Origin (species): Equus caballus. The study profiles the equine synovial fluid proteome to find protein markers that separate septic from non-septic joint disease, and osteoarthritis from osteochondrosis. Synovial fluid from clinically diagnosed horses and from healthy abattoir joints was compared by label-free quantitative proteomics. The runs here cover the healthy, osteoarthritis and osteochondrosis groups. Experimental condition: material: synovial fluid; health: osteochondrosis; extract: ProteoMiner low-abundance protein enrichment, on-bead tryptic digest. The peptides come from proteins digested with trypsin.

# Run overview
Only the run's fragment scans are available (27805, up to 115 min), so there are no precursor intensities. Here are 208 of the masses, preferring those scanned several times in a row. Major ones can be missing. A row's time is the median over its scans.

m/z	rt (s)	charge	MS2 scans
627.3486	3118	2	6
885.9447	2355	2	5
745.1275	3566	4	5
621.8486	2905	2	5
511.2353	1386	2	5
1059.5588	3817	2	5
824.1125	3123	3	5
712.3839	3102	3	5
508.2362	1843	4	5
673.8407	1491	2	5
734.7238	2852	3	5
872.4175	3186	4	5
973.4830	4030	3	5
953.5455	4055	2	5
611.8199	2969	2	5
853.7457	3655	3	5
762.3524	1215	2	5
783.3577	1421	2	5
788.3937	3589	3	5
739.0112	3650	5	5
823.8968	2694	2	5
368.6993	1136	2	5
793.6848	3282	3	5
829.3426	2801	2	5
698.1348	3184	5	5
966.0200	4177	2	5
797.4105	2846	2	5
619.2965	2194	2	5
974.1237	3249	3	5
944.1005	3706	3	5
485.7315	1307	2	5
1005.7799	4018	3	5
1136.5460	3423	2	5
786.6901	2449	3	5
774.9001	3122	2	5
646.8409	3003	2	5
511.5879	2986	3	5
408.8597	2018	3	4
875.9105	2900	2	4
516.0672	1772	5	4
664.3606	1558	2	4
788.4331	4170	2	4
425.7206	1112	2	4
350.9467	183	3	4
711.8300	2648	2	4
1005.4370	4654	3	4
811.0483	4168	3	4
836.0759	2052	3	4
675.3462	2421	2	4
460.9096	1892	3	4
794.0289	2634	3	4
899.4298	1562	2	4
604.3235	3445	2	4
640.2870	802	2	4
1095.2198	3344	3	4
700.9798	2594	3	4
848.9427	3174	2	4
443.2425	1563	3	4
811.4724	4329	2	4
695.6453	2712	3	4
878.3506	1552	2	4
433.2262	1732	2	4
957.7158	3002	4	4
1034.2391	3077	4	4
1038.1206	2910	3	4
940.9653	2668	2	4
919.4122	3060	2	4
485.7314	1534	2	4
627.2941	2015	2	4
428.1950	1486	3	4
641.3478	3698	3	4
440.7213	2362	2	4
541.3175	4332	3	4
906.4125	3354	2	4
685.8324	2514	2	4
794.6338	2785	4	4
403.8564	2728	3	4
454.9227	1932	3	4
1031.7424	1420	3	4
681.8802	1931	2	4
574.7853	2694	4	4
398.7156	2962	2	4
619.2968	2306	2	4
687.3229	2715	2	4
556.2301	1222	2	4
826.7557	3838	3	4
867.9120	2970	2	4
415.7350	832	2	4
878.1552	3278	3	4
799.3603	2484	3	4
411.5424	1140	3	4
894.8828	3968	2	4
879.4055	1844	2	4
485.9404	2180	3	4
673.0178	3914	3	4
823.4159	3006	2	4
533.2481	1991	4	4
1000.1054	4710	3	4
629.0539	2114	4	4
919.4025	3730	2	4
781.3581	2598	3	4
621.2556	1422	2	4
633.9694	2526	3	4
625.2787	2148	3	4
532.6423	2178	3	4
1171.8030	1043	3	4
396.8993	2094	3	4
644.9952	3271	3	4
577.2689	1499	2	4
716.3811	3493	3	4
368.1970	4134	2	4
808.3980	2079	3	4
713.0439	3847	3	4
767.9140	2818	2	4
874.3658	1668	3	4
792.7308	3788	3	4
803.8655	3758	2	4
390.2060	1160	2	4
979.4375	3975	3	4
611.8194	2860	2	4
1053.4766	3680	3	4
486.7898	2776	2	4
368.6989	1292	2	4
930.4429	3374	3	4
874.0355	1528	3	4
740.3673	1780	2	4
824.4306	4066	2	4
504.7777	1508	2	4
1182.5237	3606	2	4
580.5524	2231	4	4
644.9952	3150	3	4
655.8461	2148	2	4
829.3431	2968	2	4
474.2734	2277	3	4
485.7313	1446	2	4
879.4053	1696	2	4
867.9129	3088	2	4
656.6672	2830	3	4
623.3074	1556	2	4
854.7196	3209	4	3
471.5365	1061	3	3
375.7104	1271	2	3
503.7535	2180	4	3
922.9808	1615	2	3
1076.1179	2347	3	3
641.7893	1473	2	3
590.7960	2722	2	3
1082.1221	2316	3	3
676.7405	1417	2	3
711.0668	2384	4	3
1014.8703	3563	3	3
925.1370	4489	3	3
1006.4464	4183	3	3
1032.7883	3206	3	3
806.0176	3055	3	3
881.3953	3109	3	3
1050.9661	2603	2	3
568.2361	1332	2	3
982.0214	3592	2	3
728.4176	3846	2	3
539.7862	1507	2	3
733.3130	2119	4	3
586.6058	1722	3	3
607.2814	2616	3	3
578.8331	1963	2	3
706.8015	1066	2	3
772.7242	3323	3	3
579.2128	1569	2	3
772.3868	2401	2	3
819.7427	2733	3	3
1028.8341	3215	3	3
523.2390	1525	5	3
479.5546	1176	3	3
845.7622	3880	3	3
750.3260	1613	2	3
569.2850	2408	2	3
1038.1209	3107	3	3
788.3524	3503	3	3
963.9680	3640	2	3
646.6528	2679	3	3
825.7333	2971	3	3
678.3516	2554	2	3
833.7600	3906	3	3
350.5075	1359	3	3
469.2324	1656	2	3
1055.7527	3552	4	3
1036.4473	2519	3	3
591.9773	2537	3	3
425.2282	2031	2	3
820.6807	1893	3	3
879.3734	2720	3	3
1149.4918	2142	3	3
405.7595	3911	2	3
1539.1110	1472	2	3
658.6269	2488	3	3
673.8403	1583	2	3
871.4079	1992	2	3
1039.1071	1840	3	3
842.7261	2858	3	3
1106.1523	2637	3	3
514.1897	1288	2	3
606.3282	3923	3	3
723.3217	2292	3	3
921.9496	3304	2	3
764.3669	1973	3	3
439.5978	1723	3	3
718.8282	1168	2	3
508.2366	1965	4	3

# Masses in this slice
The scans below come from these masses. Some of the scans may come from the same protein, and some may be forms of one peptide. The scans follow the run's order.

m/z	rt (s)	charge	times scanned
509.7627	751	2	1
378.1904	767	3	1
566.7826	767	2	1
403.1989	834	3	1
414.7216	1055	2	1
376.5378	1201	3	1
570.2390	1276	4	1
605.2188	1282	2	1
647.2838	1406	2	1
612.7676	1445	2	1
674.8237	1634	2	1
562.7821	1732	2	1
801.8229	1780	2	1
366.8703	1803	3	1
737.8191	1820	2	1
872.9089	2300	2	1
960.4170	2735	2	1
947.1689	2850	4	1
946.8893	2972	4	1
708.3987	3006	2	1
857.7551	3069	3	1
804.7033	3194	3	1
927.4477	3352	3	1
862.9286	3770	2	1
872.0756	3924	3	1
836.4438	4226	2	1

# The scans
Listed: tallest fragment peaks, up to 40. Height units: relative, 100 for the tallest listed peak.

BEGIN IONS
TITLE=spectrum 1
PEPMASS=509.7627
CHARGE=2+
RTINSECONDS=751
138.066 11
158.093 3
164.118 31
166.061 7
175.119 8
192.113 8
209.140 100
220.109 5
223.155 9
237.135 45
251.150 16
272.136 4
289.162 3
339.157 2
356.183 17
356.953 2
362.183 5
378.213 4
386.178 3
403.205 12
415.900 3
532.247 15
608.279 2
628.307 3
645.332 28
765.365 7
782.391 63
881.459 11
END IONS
Suggested sequence: HVHLENNR - 99%
Fragment assignments:
158.093 y1-NH3
175.119 y1
209.140 a2
223.155 int. HL-CO
237.135 b2
251.150 int. HL
272.136 y2-NH3
289.162 y2
356.183 b3-H2O
386.178 y3-NH3
403.205 y3
532.247 y4
628.307 y5-NH3
645.332 y5
765.365 y6-NH3
782.391 y6
881.459 y7

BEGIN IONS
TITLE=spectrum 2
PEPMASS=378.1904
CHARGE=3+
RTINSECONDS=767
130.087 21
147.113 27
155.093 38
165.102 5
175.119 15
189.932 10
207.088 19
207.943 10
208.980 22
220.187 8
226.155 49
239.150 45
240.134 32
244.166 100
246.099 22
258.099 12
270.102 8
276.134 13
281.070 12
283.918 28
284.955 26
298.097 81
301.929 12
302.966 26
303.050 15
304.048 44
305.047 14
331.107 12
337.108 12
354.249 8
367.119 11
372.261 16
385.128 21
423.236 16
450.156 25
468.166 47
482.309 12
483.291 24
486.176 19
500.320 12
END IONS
Suggested sequence: HC(cam)STFQKPK - 99%
Fragment assignments:
130.087 y1-NH3
147.113 y1
226.155 y2-H2O
244.166 y2
270.102 a2
276.134 int. FQ
298.097 b2
354.249 y3-H2O
367.119 b3-H2O
372.261 y3
385.128 b3
468.166 b4-H2O
482.309 y4-H2O
483.291 y4-NH3
486.176 b4
500.320 y4

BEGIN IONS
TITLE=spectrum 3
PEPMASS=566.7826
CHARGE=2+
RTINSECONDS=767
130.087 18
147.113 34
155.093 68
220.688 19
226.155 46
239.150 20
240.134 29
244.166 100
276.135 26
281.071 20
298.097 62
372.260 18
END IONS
The same neutral mass as scan 2, in a different charge state and at about the same time. The peaks in common include that scan's b2, y1, y2 and y3.
Suggested sequence: HC(cam)STFQKPK - 99%
Fragment assignments:
130.087 y1-NH3
147.113 y1
226.155 y2-H2O
244.166 y2
276.135 int. FQ
298.097 b2
372.260 y3

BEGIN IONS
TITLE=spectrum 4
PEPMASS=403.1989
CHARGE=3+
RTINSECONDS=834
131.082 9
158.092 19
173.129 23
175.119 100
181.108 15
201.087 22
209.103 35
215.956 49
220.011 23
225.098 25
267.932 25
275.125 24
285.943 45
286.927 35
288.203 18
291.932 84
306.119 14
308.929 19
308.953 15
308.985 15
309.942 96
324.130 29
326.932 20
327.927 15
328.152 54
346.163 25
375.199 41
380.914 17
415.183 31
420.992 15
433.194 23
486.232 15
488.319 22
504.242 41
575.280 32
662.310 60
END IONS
Suggested sequence: HAHSLSAEAER - 99%
Fragment assignments:
158.092 y1-NH3
175.119 y1
181.108 a2
201.087 int. AE
209.103 b2
225.098 int. HS
328.152 b3-H2O
346.163 b3
375.199 y3
415.183 b4-H2O
433.194 b4
486.232 y4-H2O
504.242 y4
575.280 y5
662.310 y6

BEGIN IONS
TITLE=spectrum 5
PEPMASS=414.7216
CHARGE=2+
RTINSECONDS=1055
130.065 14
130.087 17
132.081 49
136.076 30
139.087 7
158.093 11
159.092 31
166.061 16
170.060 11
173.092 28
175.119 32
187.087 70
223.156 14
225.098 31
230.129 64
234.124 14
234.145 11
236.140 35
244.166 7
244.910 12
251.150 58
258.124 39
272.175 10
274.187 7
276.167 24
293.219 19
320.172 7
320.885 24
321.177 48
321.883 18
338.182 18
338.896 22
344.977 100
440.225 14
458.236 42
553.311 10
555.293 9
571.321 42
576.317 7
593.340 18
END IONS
Suggested sequence: AWLHSSK - 98%
Fragment assignments:
130.087 y1-NH3
159.092 immonium W
230.129 a2
234.145 y2
258.124 b2
320.172 int. LHS-H2O
321.177 y3
338.182 int. LHS
440.225 y4-H2O
458.236 y4
553.311 y5-H2O
571.321 y5

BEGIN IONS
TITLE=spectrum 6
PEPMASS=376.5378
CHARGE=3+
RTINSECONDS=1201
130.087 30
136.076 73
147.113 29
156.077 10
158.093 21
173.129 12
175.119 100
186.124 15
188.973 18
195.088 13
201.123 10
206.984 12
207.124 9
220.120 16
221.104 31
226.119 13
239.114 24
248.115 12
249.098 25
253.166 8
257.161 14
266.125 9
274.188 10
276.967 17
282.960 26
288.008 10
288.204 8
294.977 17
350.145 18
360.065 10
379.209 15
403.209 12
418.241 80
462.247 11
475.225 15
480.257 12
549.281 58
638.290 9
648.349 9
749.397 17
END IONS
Suggested sequence: IQHTVMGSVR - 99%
Fragment assignments:
158.093 y1-NH3
173.129 int. TV-CO
175.119 y1
201.123 int. TV
221.104 int. HT-H2O
239.114 int. HT
257.161 y2-NH3
266.125 int. QH
274.188 y2
379.209 b3
418.241 y4
462.247 b4-H2O
480.257 b4
549.281 y5
648.349 y6
749.397 y7

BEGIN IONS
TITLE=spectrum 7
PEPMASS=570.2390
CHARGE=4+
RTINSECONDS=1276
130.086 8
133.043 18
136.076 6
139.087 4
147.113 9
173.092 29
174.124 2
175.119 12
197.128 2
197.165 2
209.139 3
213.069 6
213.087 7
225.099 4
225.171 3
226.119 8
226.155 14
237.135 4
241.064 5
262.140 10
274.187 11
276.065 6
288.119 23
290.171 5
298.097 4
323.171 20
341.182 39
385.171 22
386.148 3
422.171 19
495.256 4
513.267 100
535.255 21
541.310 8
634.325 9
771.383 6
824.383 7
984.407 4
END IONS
Suggested sequence: C(cam)PQNC(cam)HC(cam)HGDLQHVIC(cam)DK - 90%
Fragment assignments:
130.086 y1-NH3
133.043 a1
147.113 y1
262.140 y2
386.148 b3
422.171 y3
535.255 y4
634.325 y5
771.383 y6

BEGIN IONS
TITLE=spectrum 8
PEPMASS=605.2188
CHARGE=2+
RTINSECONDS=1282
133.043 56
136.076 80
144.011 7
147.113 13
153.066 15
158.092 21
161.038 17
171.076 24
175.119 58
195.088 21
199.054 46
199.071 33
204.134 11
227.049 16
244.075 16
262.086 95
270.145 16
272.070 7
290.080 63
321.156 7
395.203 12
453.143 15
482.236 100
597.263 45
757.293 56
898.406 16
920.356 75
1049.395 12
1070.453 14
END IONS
Suggested sequence: C(cam)EYC(cam)DSGYR - 99%
Fragment assignments:
133.043 a1
136.076 immonium Y
158.092 y1-NH3
175.119 y1
262.086 a2
272.070 b2-H2O
290.080 b2
321.156 y2-NH3
395.203 y3
453.143 b3
482.236 y4
597.263 y5
757.293 y6
920.356 y7
1049.395 y8

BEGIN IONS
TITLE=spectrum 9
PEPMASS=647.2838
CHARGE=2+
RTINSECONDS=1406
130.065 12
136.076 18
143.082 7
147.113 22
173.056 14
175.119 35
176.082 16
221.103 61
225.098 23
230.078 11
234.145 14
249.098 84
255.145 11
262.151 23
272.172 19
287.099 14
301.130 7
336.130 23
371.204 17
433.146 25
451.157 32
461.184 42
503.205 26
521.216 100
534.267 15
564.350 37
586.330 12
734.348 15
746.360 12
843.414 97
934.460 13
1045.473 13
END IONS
Suggested sequence: (pyro)-QHSDPC(cam)SLNPR - 99%
Fragment assignments:
175.119 y1
221.103 a2
225.098 int. HS
249.098 b2
255.145 y2-NH3
272.172 y2
336.130 b3
433.146 b4-H2O
451.157 b4
586.330 y5
746.360 y6
843.414 y7
1045.473 y9

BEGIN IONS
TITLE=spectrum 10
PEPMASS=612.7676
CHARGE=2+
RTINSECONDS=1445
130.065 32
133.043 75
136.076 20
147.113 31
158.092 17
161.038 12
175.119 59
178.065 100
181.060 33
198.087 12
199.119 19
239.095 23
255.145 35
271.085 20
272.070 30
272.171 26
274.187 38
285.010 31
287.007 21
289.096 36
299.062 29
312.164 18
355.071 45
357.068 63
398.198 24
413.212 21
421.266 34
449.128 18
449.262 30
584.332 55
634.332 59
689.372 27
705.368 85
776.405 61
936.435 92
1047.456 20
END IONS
Suggested sequence: C(cam)QC(cam)AAGFTGPR - 99%
Fragment assignments:
133.043 a1
158.092 y1-NH3
175.119 y1
255.145 y2-NH3
271.085 b2-H2O
272.070 b2-NH3
272.171 y2
289.096 b2
312.164 y3-NH3
413.212 y4-NH3
449.128 b3
634.332 y6
705.368 y7
776.405 y8
936.435 y9

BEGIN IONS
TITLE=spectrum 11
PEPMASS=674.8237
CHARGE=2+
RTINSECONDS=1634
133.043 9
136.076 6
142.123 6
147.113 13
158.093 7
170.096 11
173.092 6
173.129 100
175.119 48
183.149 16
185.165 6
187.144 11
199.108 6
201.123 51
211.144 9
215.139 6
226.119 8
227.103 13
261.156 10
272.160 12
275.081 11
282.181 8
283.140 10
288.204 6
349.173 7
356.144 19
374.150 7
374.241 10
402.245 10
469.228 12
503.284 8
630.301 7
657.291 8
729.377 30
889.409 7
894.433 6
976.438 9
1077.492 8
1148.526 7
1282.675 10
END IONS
Suggested sequence: SLATSC(cam)PEELNK - 99%
Fragment assignments:
133.043 immonium C(cam)
147.113 y1
173.092 int. AT
173.129 a2
199.108 int. PE-CO
201.123 b2
227.103 int. PE
261.156 y2
272.160 b3
356.144 int. PEE
374.241 y3
469.228 int. PEEL
503.284 y4
729.377 y6
889.409 y7
976.438 y8
1077.492 y9
1148.526 y10

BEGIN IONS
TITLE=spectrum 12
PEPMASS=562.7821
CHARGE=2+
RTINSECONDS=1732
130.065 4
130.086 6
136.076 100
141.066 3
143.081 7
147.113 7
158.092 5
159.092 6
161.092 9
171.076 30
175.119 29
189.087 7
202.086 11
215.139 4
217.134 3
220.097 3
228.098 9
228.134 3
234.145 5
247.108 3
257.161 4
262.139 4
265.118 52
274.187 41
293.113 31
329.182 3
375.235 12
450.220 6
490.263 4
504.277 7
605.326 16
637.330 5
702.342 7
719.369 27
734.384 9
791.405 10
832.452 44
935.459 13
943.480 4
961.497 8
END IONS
Suggested sequence: YELNTETVR - 99%
Fragment assignments:
136.076 immonium Y
158.092 y1-NH3
175.119 y1
228.134 int. LN
257.161 y2-NH3
265.118 a2
274.187 y2
293.113 b2
329.182 int. LNT
375.235 y3
504.277 y4
605.326 y5
702.342 y6-NH3
719.369 y6
832.452 y7
943.480 y8-H2O
961.497 y8

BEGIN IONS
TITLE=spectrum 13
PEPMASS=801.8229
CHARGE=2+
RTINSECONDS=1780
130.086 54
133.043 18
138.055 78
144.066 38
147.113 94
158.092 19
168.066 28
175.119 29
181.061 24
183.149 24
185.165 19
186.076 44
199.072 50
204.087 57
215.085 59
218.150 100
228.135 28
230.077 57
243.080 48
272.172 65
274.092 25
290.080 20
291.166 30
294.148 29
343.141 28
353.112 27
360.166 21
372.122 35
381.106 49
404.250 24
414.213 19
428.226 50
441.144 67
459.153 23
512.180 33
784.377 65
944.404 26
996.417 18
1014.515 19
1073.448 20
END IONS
Suggested sequence: C(pyrocam)VESAEC(cam)PC(cam)VHSGK - 75%; alternatively something else - 25%
Fragment assignments:
130.086 y1-NH3
133.043 immonium C(cam)
147.113 y1
215.085 a2
243.080 b2
291.166 y3
372.122 b3
428.226 y4
441.144 b4-H2O
459.153 b4
512.180 b5-H2O
784.377 y7
944.404 y8
1073.448 y9

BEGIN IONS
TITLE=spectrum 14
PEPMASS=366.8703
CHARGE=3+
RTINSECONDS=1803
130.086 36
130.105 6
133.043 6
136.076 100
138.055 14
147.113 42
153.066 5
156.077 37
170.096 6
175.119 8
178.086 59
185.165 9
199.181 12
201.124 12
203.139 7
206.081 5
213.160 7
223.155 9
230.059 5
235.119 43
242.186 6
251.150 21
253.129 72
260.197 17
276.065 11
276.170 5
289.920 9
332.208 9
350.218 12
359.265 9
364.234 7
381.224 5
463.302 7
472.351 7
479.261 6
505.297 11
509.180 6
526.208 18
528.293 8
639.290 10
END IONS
Suggested sequence: TC(cam)DIHIVIK - 99%
Fragment assignments:
130.086 y1-NH3
133.043 immonium C(cam)
147.113 y1
242.186 y2-H2O
260.197 y2
359.265 y3
472.351 y4

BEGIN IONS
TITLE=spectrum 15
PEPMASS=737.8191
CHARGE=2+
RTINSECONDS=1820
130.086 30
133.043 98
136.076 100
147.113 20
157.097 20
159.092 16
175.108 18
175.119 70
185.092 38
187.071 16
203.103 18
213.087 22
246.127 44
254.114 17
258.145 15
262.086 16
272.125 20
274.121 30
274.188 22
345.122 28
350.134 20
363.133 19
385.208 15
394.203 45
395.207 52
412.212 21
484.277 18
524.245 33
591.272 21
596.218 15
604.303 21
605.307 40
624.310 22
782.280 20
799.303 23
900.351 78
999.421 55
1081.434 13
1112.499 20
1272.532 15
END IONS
Suggested sequence: TTC(cam)LVTC(cam)DEGYR - 99%
Fragment assignments:
133.043 immonium C(cam)
136.076 immonium Y
175.108 a2
175.119 y1
185.092 b2-H2O
187.071 int. EG
203.103 b2
246.127 int. C(cam)L-CO
262.086 int. TC(cam)
274.121 int. C(cam)L
345.122 b3-H2O
350.134 int. EGY
363.133 b3
395.207 y3
524.245 y4
782.280 y6-NH3
799.303 y6
900.351 y7
999.421 y8
1112.499 y9
1272.532 y10

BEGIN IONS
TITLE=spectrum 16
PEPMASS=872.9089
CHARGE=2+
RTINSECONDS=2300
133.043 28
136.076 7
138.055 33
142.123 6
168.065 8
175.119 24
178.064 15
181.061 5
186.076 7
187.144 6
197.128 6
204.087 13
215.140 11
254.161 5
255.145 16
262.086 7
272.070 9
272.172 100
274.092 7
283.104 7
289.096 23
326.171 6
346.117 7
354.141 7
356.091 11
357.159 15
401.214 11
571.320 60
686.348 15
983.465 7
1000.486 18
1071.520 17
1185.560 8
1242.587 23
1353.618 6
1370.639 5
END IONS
Suggested sequence: LTC(cam)QGNAQWDGLEPR - 99%
Fragment assignments:
133.043 immonium C(cam)
175.119 y1
187.144 a2
197.128 b2-H2O
215.140 b2
254.161 y2-H2O
255.145 y2-NH3
262.086 int. TC(cam)
272.172 y2
289.096 int. C(cam)Q
346.117 int. C(cam)QG
357.159 b3-H2O
401.214 y3
571.320 y5
686.348 y6
983.465 y8-NH3
1000.486 y8
1071.520 y9
1185.560 y10
1242.587 y11
1353.618 y12-NH3
1370.639 y12

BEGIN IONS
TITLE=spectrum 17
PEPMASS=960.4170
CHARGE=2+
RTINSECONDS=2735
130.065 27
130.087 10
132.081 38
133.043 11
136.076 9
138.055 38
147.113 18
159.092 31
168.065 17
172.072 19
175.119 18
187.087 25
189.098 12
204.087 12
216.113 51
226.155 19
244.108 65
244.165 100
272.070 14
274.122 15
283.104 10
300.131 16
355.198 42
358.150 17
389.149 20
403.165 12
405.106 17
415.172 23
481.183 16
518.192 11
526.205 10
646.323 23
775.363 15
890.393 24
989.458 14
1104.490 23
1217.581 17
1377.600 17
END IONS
Suggested sequence: GWNGQC(cam)LDVDEC(cam)LEPK - 99%
Fragment assignments:
130.087 y1-NH3
133.043 immonium C(cam)
147.113 y1
159.092 immonium W
172.072 int. NG
216.113 a2
226.155 y2-H2O
244.108 b2
244.165 y2
274.122 int. C(cam)L
300.131 int. NGQ
355.198 y3-H2O
358.150 b3
389.149 int. C(cam)LD
403.165 int. EC(cam)L
405.106 int. DEC(cam)
415.172 b4
518.192 int. DEC(cam)L
526.205 b5-NH3
646.323 y5
775.363 y6
890.393 y7
989.458 y8
1104.490 y9
1217.581 y10
1377.600 y11

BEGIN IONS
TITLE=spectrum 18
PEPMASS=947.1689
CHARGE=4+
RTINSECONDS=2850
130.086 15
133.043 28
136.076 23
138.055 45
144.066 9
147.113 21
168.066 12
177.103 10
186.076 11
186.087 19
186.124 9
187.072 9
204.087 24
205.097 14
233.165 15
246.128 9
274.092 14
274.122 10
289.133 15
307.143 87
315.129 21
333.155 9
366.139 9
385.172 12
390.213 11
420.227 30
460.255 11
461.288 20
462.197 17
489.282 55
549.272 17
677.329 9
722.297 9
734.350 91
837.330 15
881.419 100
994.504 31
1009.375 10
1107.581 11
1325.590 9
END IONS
Suggested sequence: GKGFVPTGESSYDGDGENYKDADEC(cam)LLFGQEIC(cam)K - 90%
Fragment assignments:
130.086 y1-NH3
133.043 immonium C(cam)
136.076 immonium Y
147.113 y1
177.103 int. GF-CO
186.087 int. GQ
186.124 b2
187.072 int. GE
205.097 int. GF
246.128 int. C(cam)L-CO
274.122 int. C(cam)L
289.133 y2-H2O
307.143 y2
315.129 int. GQE
333.155 int. FGQ
385.172 int. PTGE
390.213 b4
420.227 y3
461.288 a5
462.197 int. FGQE
489.282 b5
549.272 y4
677.329 y5
734.350 y6
881.419 y7
994.504 y8
1107.581 y9
1325.590 b13

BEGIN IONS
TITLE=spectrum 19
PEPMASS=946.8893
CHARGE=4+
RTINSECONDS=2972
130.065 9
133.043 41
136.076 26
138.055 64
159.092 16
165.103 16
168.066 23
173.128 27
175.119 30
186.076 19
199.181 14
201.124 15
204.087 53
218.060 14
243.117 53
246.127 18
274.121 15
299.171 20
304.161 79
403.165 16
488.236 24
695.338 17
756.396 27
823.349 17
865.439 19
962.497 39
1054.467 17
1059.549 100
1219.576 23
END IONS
Suggested sequence: TC(cam)HSLSHPDEEC(cam)DEVC(cam)LEGC(cam)FC(cam)PPGLYLDER via the M+3 peak - 90%
Fragment assignments:
133.043 immonium C(cam)
136.076 immonium Y
173.128 int. SL-CO
175.119 y1
201.124 int. SL
218.060 int. GC(cam)
246.127 int. C(cam)L-CO
274.121 int. C(cam)L
304.161 y2
403.165 int. C(cam)LE
695.338 y5
823.349 b7
865.439 y7
962.497 y8
1059.549 y9
1219.576 y10

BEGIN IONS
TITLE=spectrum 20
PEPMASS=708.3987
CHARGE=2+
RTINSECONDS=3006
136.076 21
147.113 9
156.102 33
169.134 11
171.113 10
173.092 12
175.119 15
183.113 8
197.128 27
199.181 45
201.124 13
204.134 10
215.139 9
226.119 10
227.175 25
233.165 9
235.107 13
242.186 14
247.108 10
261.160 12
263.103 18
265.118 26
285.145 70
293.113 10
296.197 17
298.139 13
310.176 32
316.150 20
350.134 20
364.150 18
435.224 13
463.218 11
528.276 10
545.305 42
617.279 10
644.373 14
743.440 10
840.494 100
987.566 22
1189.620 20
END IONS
Suggested sequence: LLSDFPVVPTATR - 99%
Fragment assignments:
175.119 y1
199.181 a2
227.175 b2
296.197 b3-H2O
298.139 int. LSD-H2O
316.150 int. LSD
350.134 int. SDF
463.218 int. LSDF
528.276 y5-NH3
545.305 y5
644.373 y6
743.440 y7
840.494 y8
987.566 y9
1189.620 y11

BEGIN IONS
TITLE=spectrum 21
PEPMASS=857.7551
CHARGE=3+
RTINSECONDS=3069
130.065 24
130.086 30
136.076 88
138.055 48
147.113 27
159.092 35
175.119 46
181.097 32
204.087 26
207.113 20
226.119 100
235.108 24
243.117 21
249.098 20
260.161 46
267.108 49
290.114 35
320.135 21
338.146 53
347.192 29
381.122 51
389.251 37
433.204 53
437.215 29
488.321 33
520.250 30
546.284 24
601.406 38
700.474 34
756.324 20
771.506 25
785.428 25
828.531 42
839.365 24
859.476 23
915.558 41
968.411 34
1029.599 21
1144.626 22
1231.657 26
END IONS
Suggested sequence: EHAVTWDEPQFSDNSGAVLVITR - 99%
Fragment assignments:
159.092 immonium W
175.119 y1
207.113 int. FS-CO
226.119 int. PQ
235.108 int. FS
249.098 b2-H2O
267.108 b2
320.135 b3-H2O
338.146 b3
389.251 y3
437.215 b4
488.321 y4
520.250 b5-H2O
601.406 y5
700.474 y6
771.506 y7
828.531 y8
839.365 b7
915.558 y9
968.411 b8
1029.599 y10
1144.626 y11
1231.657 y12

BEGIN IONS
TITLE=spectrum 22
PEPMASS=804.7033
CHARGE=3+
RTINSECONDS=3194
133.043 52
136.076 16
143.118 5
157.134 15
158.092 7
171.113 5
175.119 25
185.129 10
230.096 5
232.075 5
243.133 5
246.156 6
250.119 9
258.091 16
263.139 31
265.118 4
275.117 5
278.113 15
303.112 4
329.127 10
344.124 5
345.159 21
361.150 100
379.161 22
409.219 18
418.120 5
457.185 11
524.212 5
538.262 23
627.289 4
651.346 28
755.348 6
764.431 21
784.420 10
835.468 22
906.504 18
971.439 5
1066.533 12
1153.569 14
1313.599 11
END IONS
Suggested sequence: ALC(cam)PC(cam)AQGLQC(cam)SC(cam)AALLEYAR - 99%
Fragment assignments:
133.043 immonium C(cam)
136.076 immonium Y
143.118 int. GL-CO
157.134 a2
158.092 y1-NH3
171.113 int. GL
175.119 y1
185.129 b2
230.096 int. C(cam)P-CO
232.075 int. C(cam)A
243.133 int. LE
246.156 y2
258.091 int. C(cam)P
303.112 int. C(cam)AA
329.127 int. PC(cam)A
345.159 b3
409.219 y3
418.120 int. C(cam)PC(cam)
457.185 int. PC(cam)AQ
538.262 y4
627.289 int. PC(cam)AQGL
651.346 y5
764.431 y6
835.468 y7
906.504 y8
971.439 b9
1066.533 y9
1153.569 y10
1313.599 y11

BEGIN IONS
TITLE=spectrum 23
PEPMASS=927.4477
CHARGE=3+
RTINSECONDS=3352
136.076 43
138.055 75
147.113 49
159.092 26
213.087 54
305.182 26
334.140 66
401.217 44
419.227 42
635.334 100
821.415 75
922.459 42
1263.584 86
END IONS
Suggested sequence: EGFLLQGQGVITC(cam)NPDETWTQTSAK - 90%
Fragment assignments:
147.113 y1
159.092 immonium W
213.087 int. PD
305.182 y3
334.140 b3
635.334 y6
821.415 y7
922.459 y8
1263.584 y11

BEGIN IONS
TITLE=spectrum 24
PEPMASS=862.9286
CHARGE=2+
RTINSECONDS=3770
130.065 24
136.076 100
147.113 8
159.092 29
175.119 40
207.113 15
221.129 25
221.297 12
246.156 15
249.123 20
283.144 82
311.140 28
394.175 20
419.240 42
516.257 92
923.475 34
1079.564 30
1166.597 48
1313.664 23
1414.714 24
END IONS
Suggested sequence: YFTFSGVC(cam)QYLLAR - 99%
Fragment assignments:
136.076 immonium Y
175.119 y1
221.129 int. FT-CO
246.156 y2
249.123 int. FT
283.144 a2
311.140 b2
394.175 b3-H2O
923.475 y7
1079.564 y9
1166.597 y10
1313.664 y11
1414.714 y12

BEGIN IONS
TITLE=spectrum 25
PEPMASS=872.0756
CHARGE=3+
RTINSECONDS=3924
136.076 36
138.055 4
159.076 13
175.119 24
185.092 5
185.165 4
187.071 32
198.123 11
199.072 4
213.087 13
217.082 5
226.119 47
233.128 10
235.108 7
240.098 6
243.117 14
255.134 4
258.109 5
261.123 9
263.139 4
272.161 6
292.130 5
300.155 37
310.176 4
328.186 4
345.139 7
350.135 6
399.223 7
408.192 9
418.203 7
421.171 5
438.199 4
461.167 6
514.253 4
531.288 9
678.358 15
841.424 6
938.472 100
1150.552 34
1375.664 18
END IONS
Suggested sequence: DALVDFSEQYAPQPDPYFIQDR - 99%
Fragment assignments:
136.076 immonium Y
159.076 a2
175.119 y1
185.092 int. PD-CO
187.071 b2
198.123 int. PQ-CO
199.072 int. SE-H2O
213.087 int. PD
217.082 int. SE
226.119 int. PQ
233.128 int. PY-CO
235.108 int. FS
240.098 int. EQ-H2O
258.109 int. EQ
261.123 int. PY
272.161 a3
292.130 int. QY
300.155 b3
328.186 int. LVD
345.139 int. SEQ
350.135 int. DFS
399.223 b4
408.192 int. PYF
418.203 y3
421.171 int. EQY
438.199 int. PQPD
514.253 b5
531.288 y4
678.358 y5
841.424 y6
938.472 y7
1150.552 y9
1375.664 y11

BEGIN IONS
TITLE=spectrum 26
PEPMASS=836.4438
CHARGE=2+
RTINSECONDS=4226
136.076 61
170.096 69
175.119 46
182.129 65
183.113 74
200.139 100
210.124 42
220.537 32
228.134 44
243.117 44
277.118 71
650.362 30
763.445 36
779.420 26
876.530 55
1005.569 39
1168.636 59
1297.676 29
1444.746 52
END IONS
Suggested sequence: QVFEYELLSQFLR - 99%
Fragment assignments:
136.076 immonium Y
175.119 y1
200.139 a2
210.124 b2-H2O
228.134 b2
277.118 int. FE
650.362 y5
763.445 y6
876.530 y7
1005.569 y8
1168.636 y9
1297.676 y10
1444.746 y11

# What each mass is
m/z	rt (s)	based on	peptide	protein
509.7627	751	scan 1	HVHLENNR	CHAD
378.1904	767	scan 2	HC(cam)STFQKPK	SVEP1
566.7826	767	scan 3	HC(cam)STFQKPK	SVEP1
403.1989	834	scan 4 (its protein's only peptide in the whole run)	HAHSLSAEAER	LAMB2 (rests on one peptide)
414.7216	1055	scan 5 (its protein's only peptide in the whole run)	AWLHSSK	APOC4 (rests on one peptide)
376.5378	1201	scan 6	IQHTVMGSVR	VWF
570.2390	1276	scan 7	C(cam)PQNC(cam)HC(cam)HGDLQHVIC(cam)DK	CHAD
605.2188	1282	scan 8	C(cam)EYC(cam)DSGYR	LTBP1
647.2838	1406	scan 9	(pyro)-QHSDPC(cam)SLNPR	VWF
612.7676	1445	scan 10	C(cam)QC(cam)AAGFTGPR	SVEP1
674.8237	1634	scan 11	SLATSC(cam)PEELNK	SVEP1
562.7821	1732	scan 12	YELNTETVR	MYOC
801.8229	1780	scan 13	C(pyrocam)VESAEC(cam)PC(cam)VHSGK (uncertain)	VWF, if the peptide is right
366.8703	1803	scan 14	TC(cam)DIHIVIK	SVEP1
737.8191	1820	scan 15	TTC(cam)LVTC(cam)DEGYR	SVEP1
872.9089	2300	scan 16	LTC(cam)QGNAQWDGLEPR	SVEP1
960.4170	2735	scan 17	GWNGQC(cam)LDVDEC(cam)LEPK	LTBP1
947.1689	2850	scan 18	GKGFVPTGESSYDGDGENYKDADEC(cam)LLFGQEIC(cam)K	LTBP1
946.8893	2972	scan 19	TC(cam)HSLSHPDEEC(cam)DEVC(cam)LEGC(cam)FC(cam)PPGLYLDER via the M+3 peak	VWF
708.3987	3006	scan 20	LLSDFPVVPTATR	SVEP1
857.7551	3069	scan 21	EHAVTWDEPQFSDNSGAVLVITR	SVEP1
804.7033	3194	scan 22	ALC(cam)PC(cam)AQGLQC(cam)SC(cam)AALLEYAR	VWF
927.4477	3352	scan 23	EGFLLQGQGVITC(cam)NPDETWTQTSAK	SVEP1
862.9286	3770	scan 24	YFTFSGVC(cam)QYLLAR	VWF
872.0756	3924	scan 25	DALVDFSEQYAPQPDPYFIQDR	LTBP1
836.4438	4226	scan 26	QVFEYELLSQFLR	MYOC

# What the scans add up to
- Scans 1 and 7: 2 peptides of Chondroadherin (CHAD, A0A9L0TS53). These scans cover residues 23-40 and 272-279 of its 359 residues.
- Scans 2, 3, 10, 11, 14, 15, 16, 20, 21 and 23: 9 peptides of Sushi, von Willebrand factor type A, EGF and pentraxin domain-containing protein 1 (SVEP1, F6YUK8). These scans cover residues 109-121, 460-471, 478-492, 497-505, 665-687, 715-723, 1368-1378, 1590-1601 and 3385-3409 of its 3570 residues.
- Scans 6, 9, 19, 22 and 24: 5 peptides of von Willebrand factor (VWF, A0A9L0R734). These scans cover residues 368-388, 518-531, 597-606, 680-690 and 783-813 of its 2928 residues. Scan 13 may belong here too.
- Scans 8, 17, 18 and 25: 4 peptides of Latent-transforming growth factor beta-binding protein 1 (LTBP1, F6W6E8). These scans cover residues 977-985, 1027-1042, 1398-1431 and 1585-1606 of its 1715 residues.
- Scans 12 and 26: 2 peptides of Myocilin (MYOC, F6QKR7). These scans cover residues 283-295 and 333-341 of its 490 residues.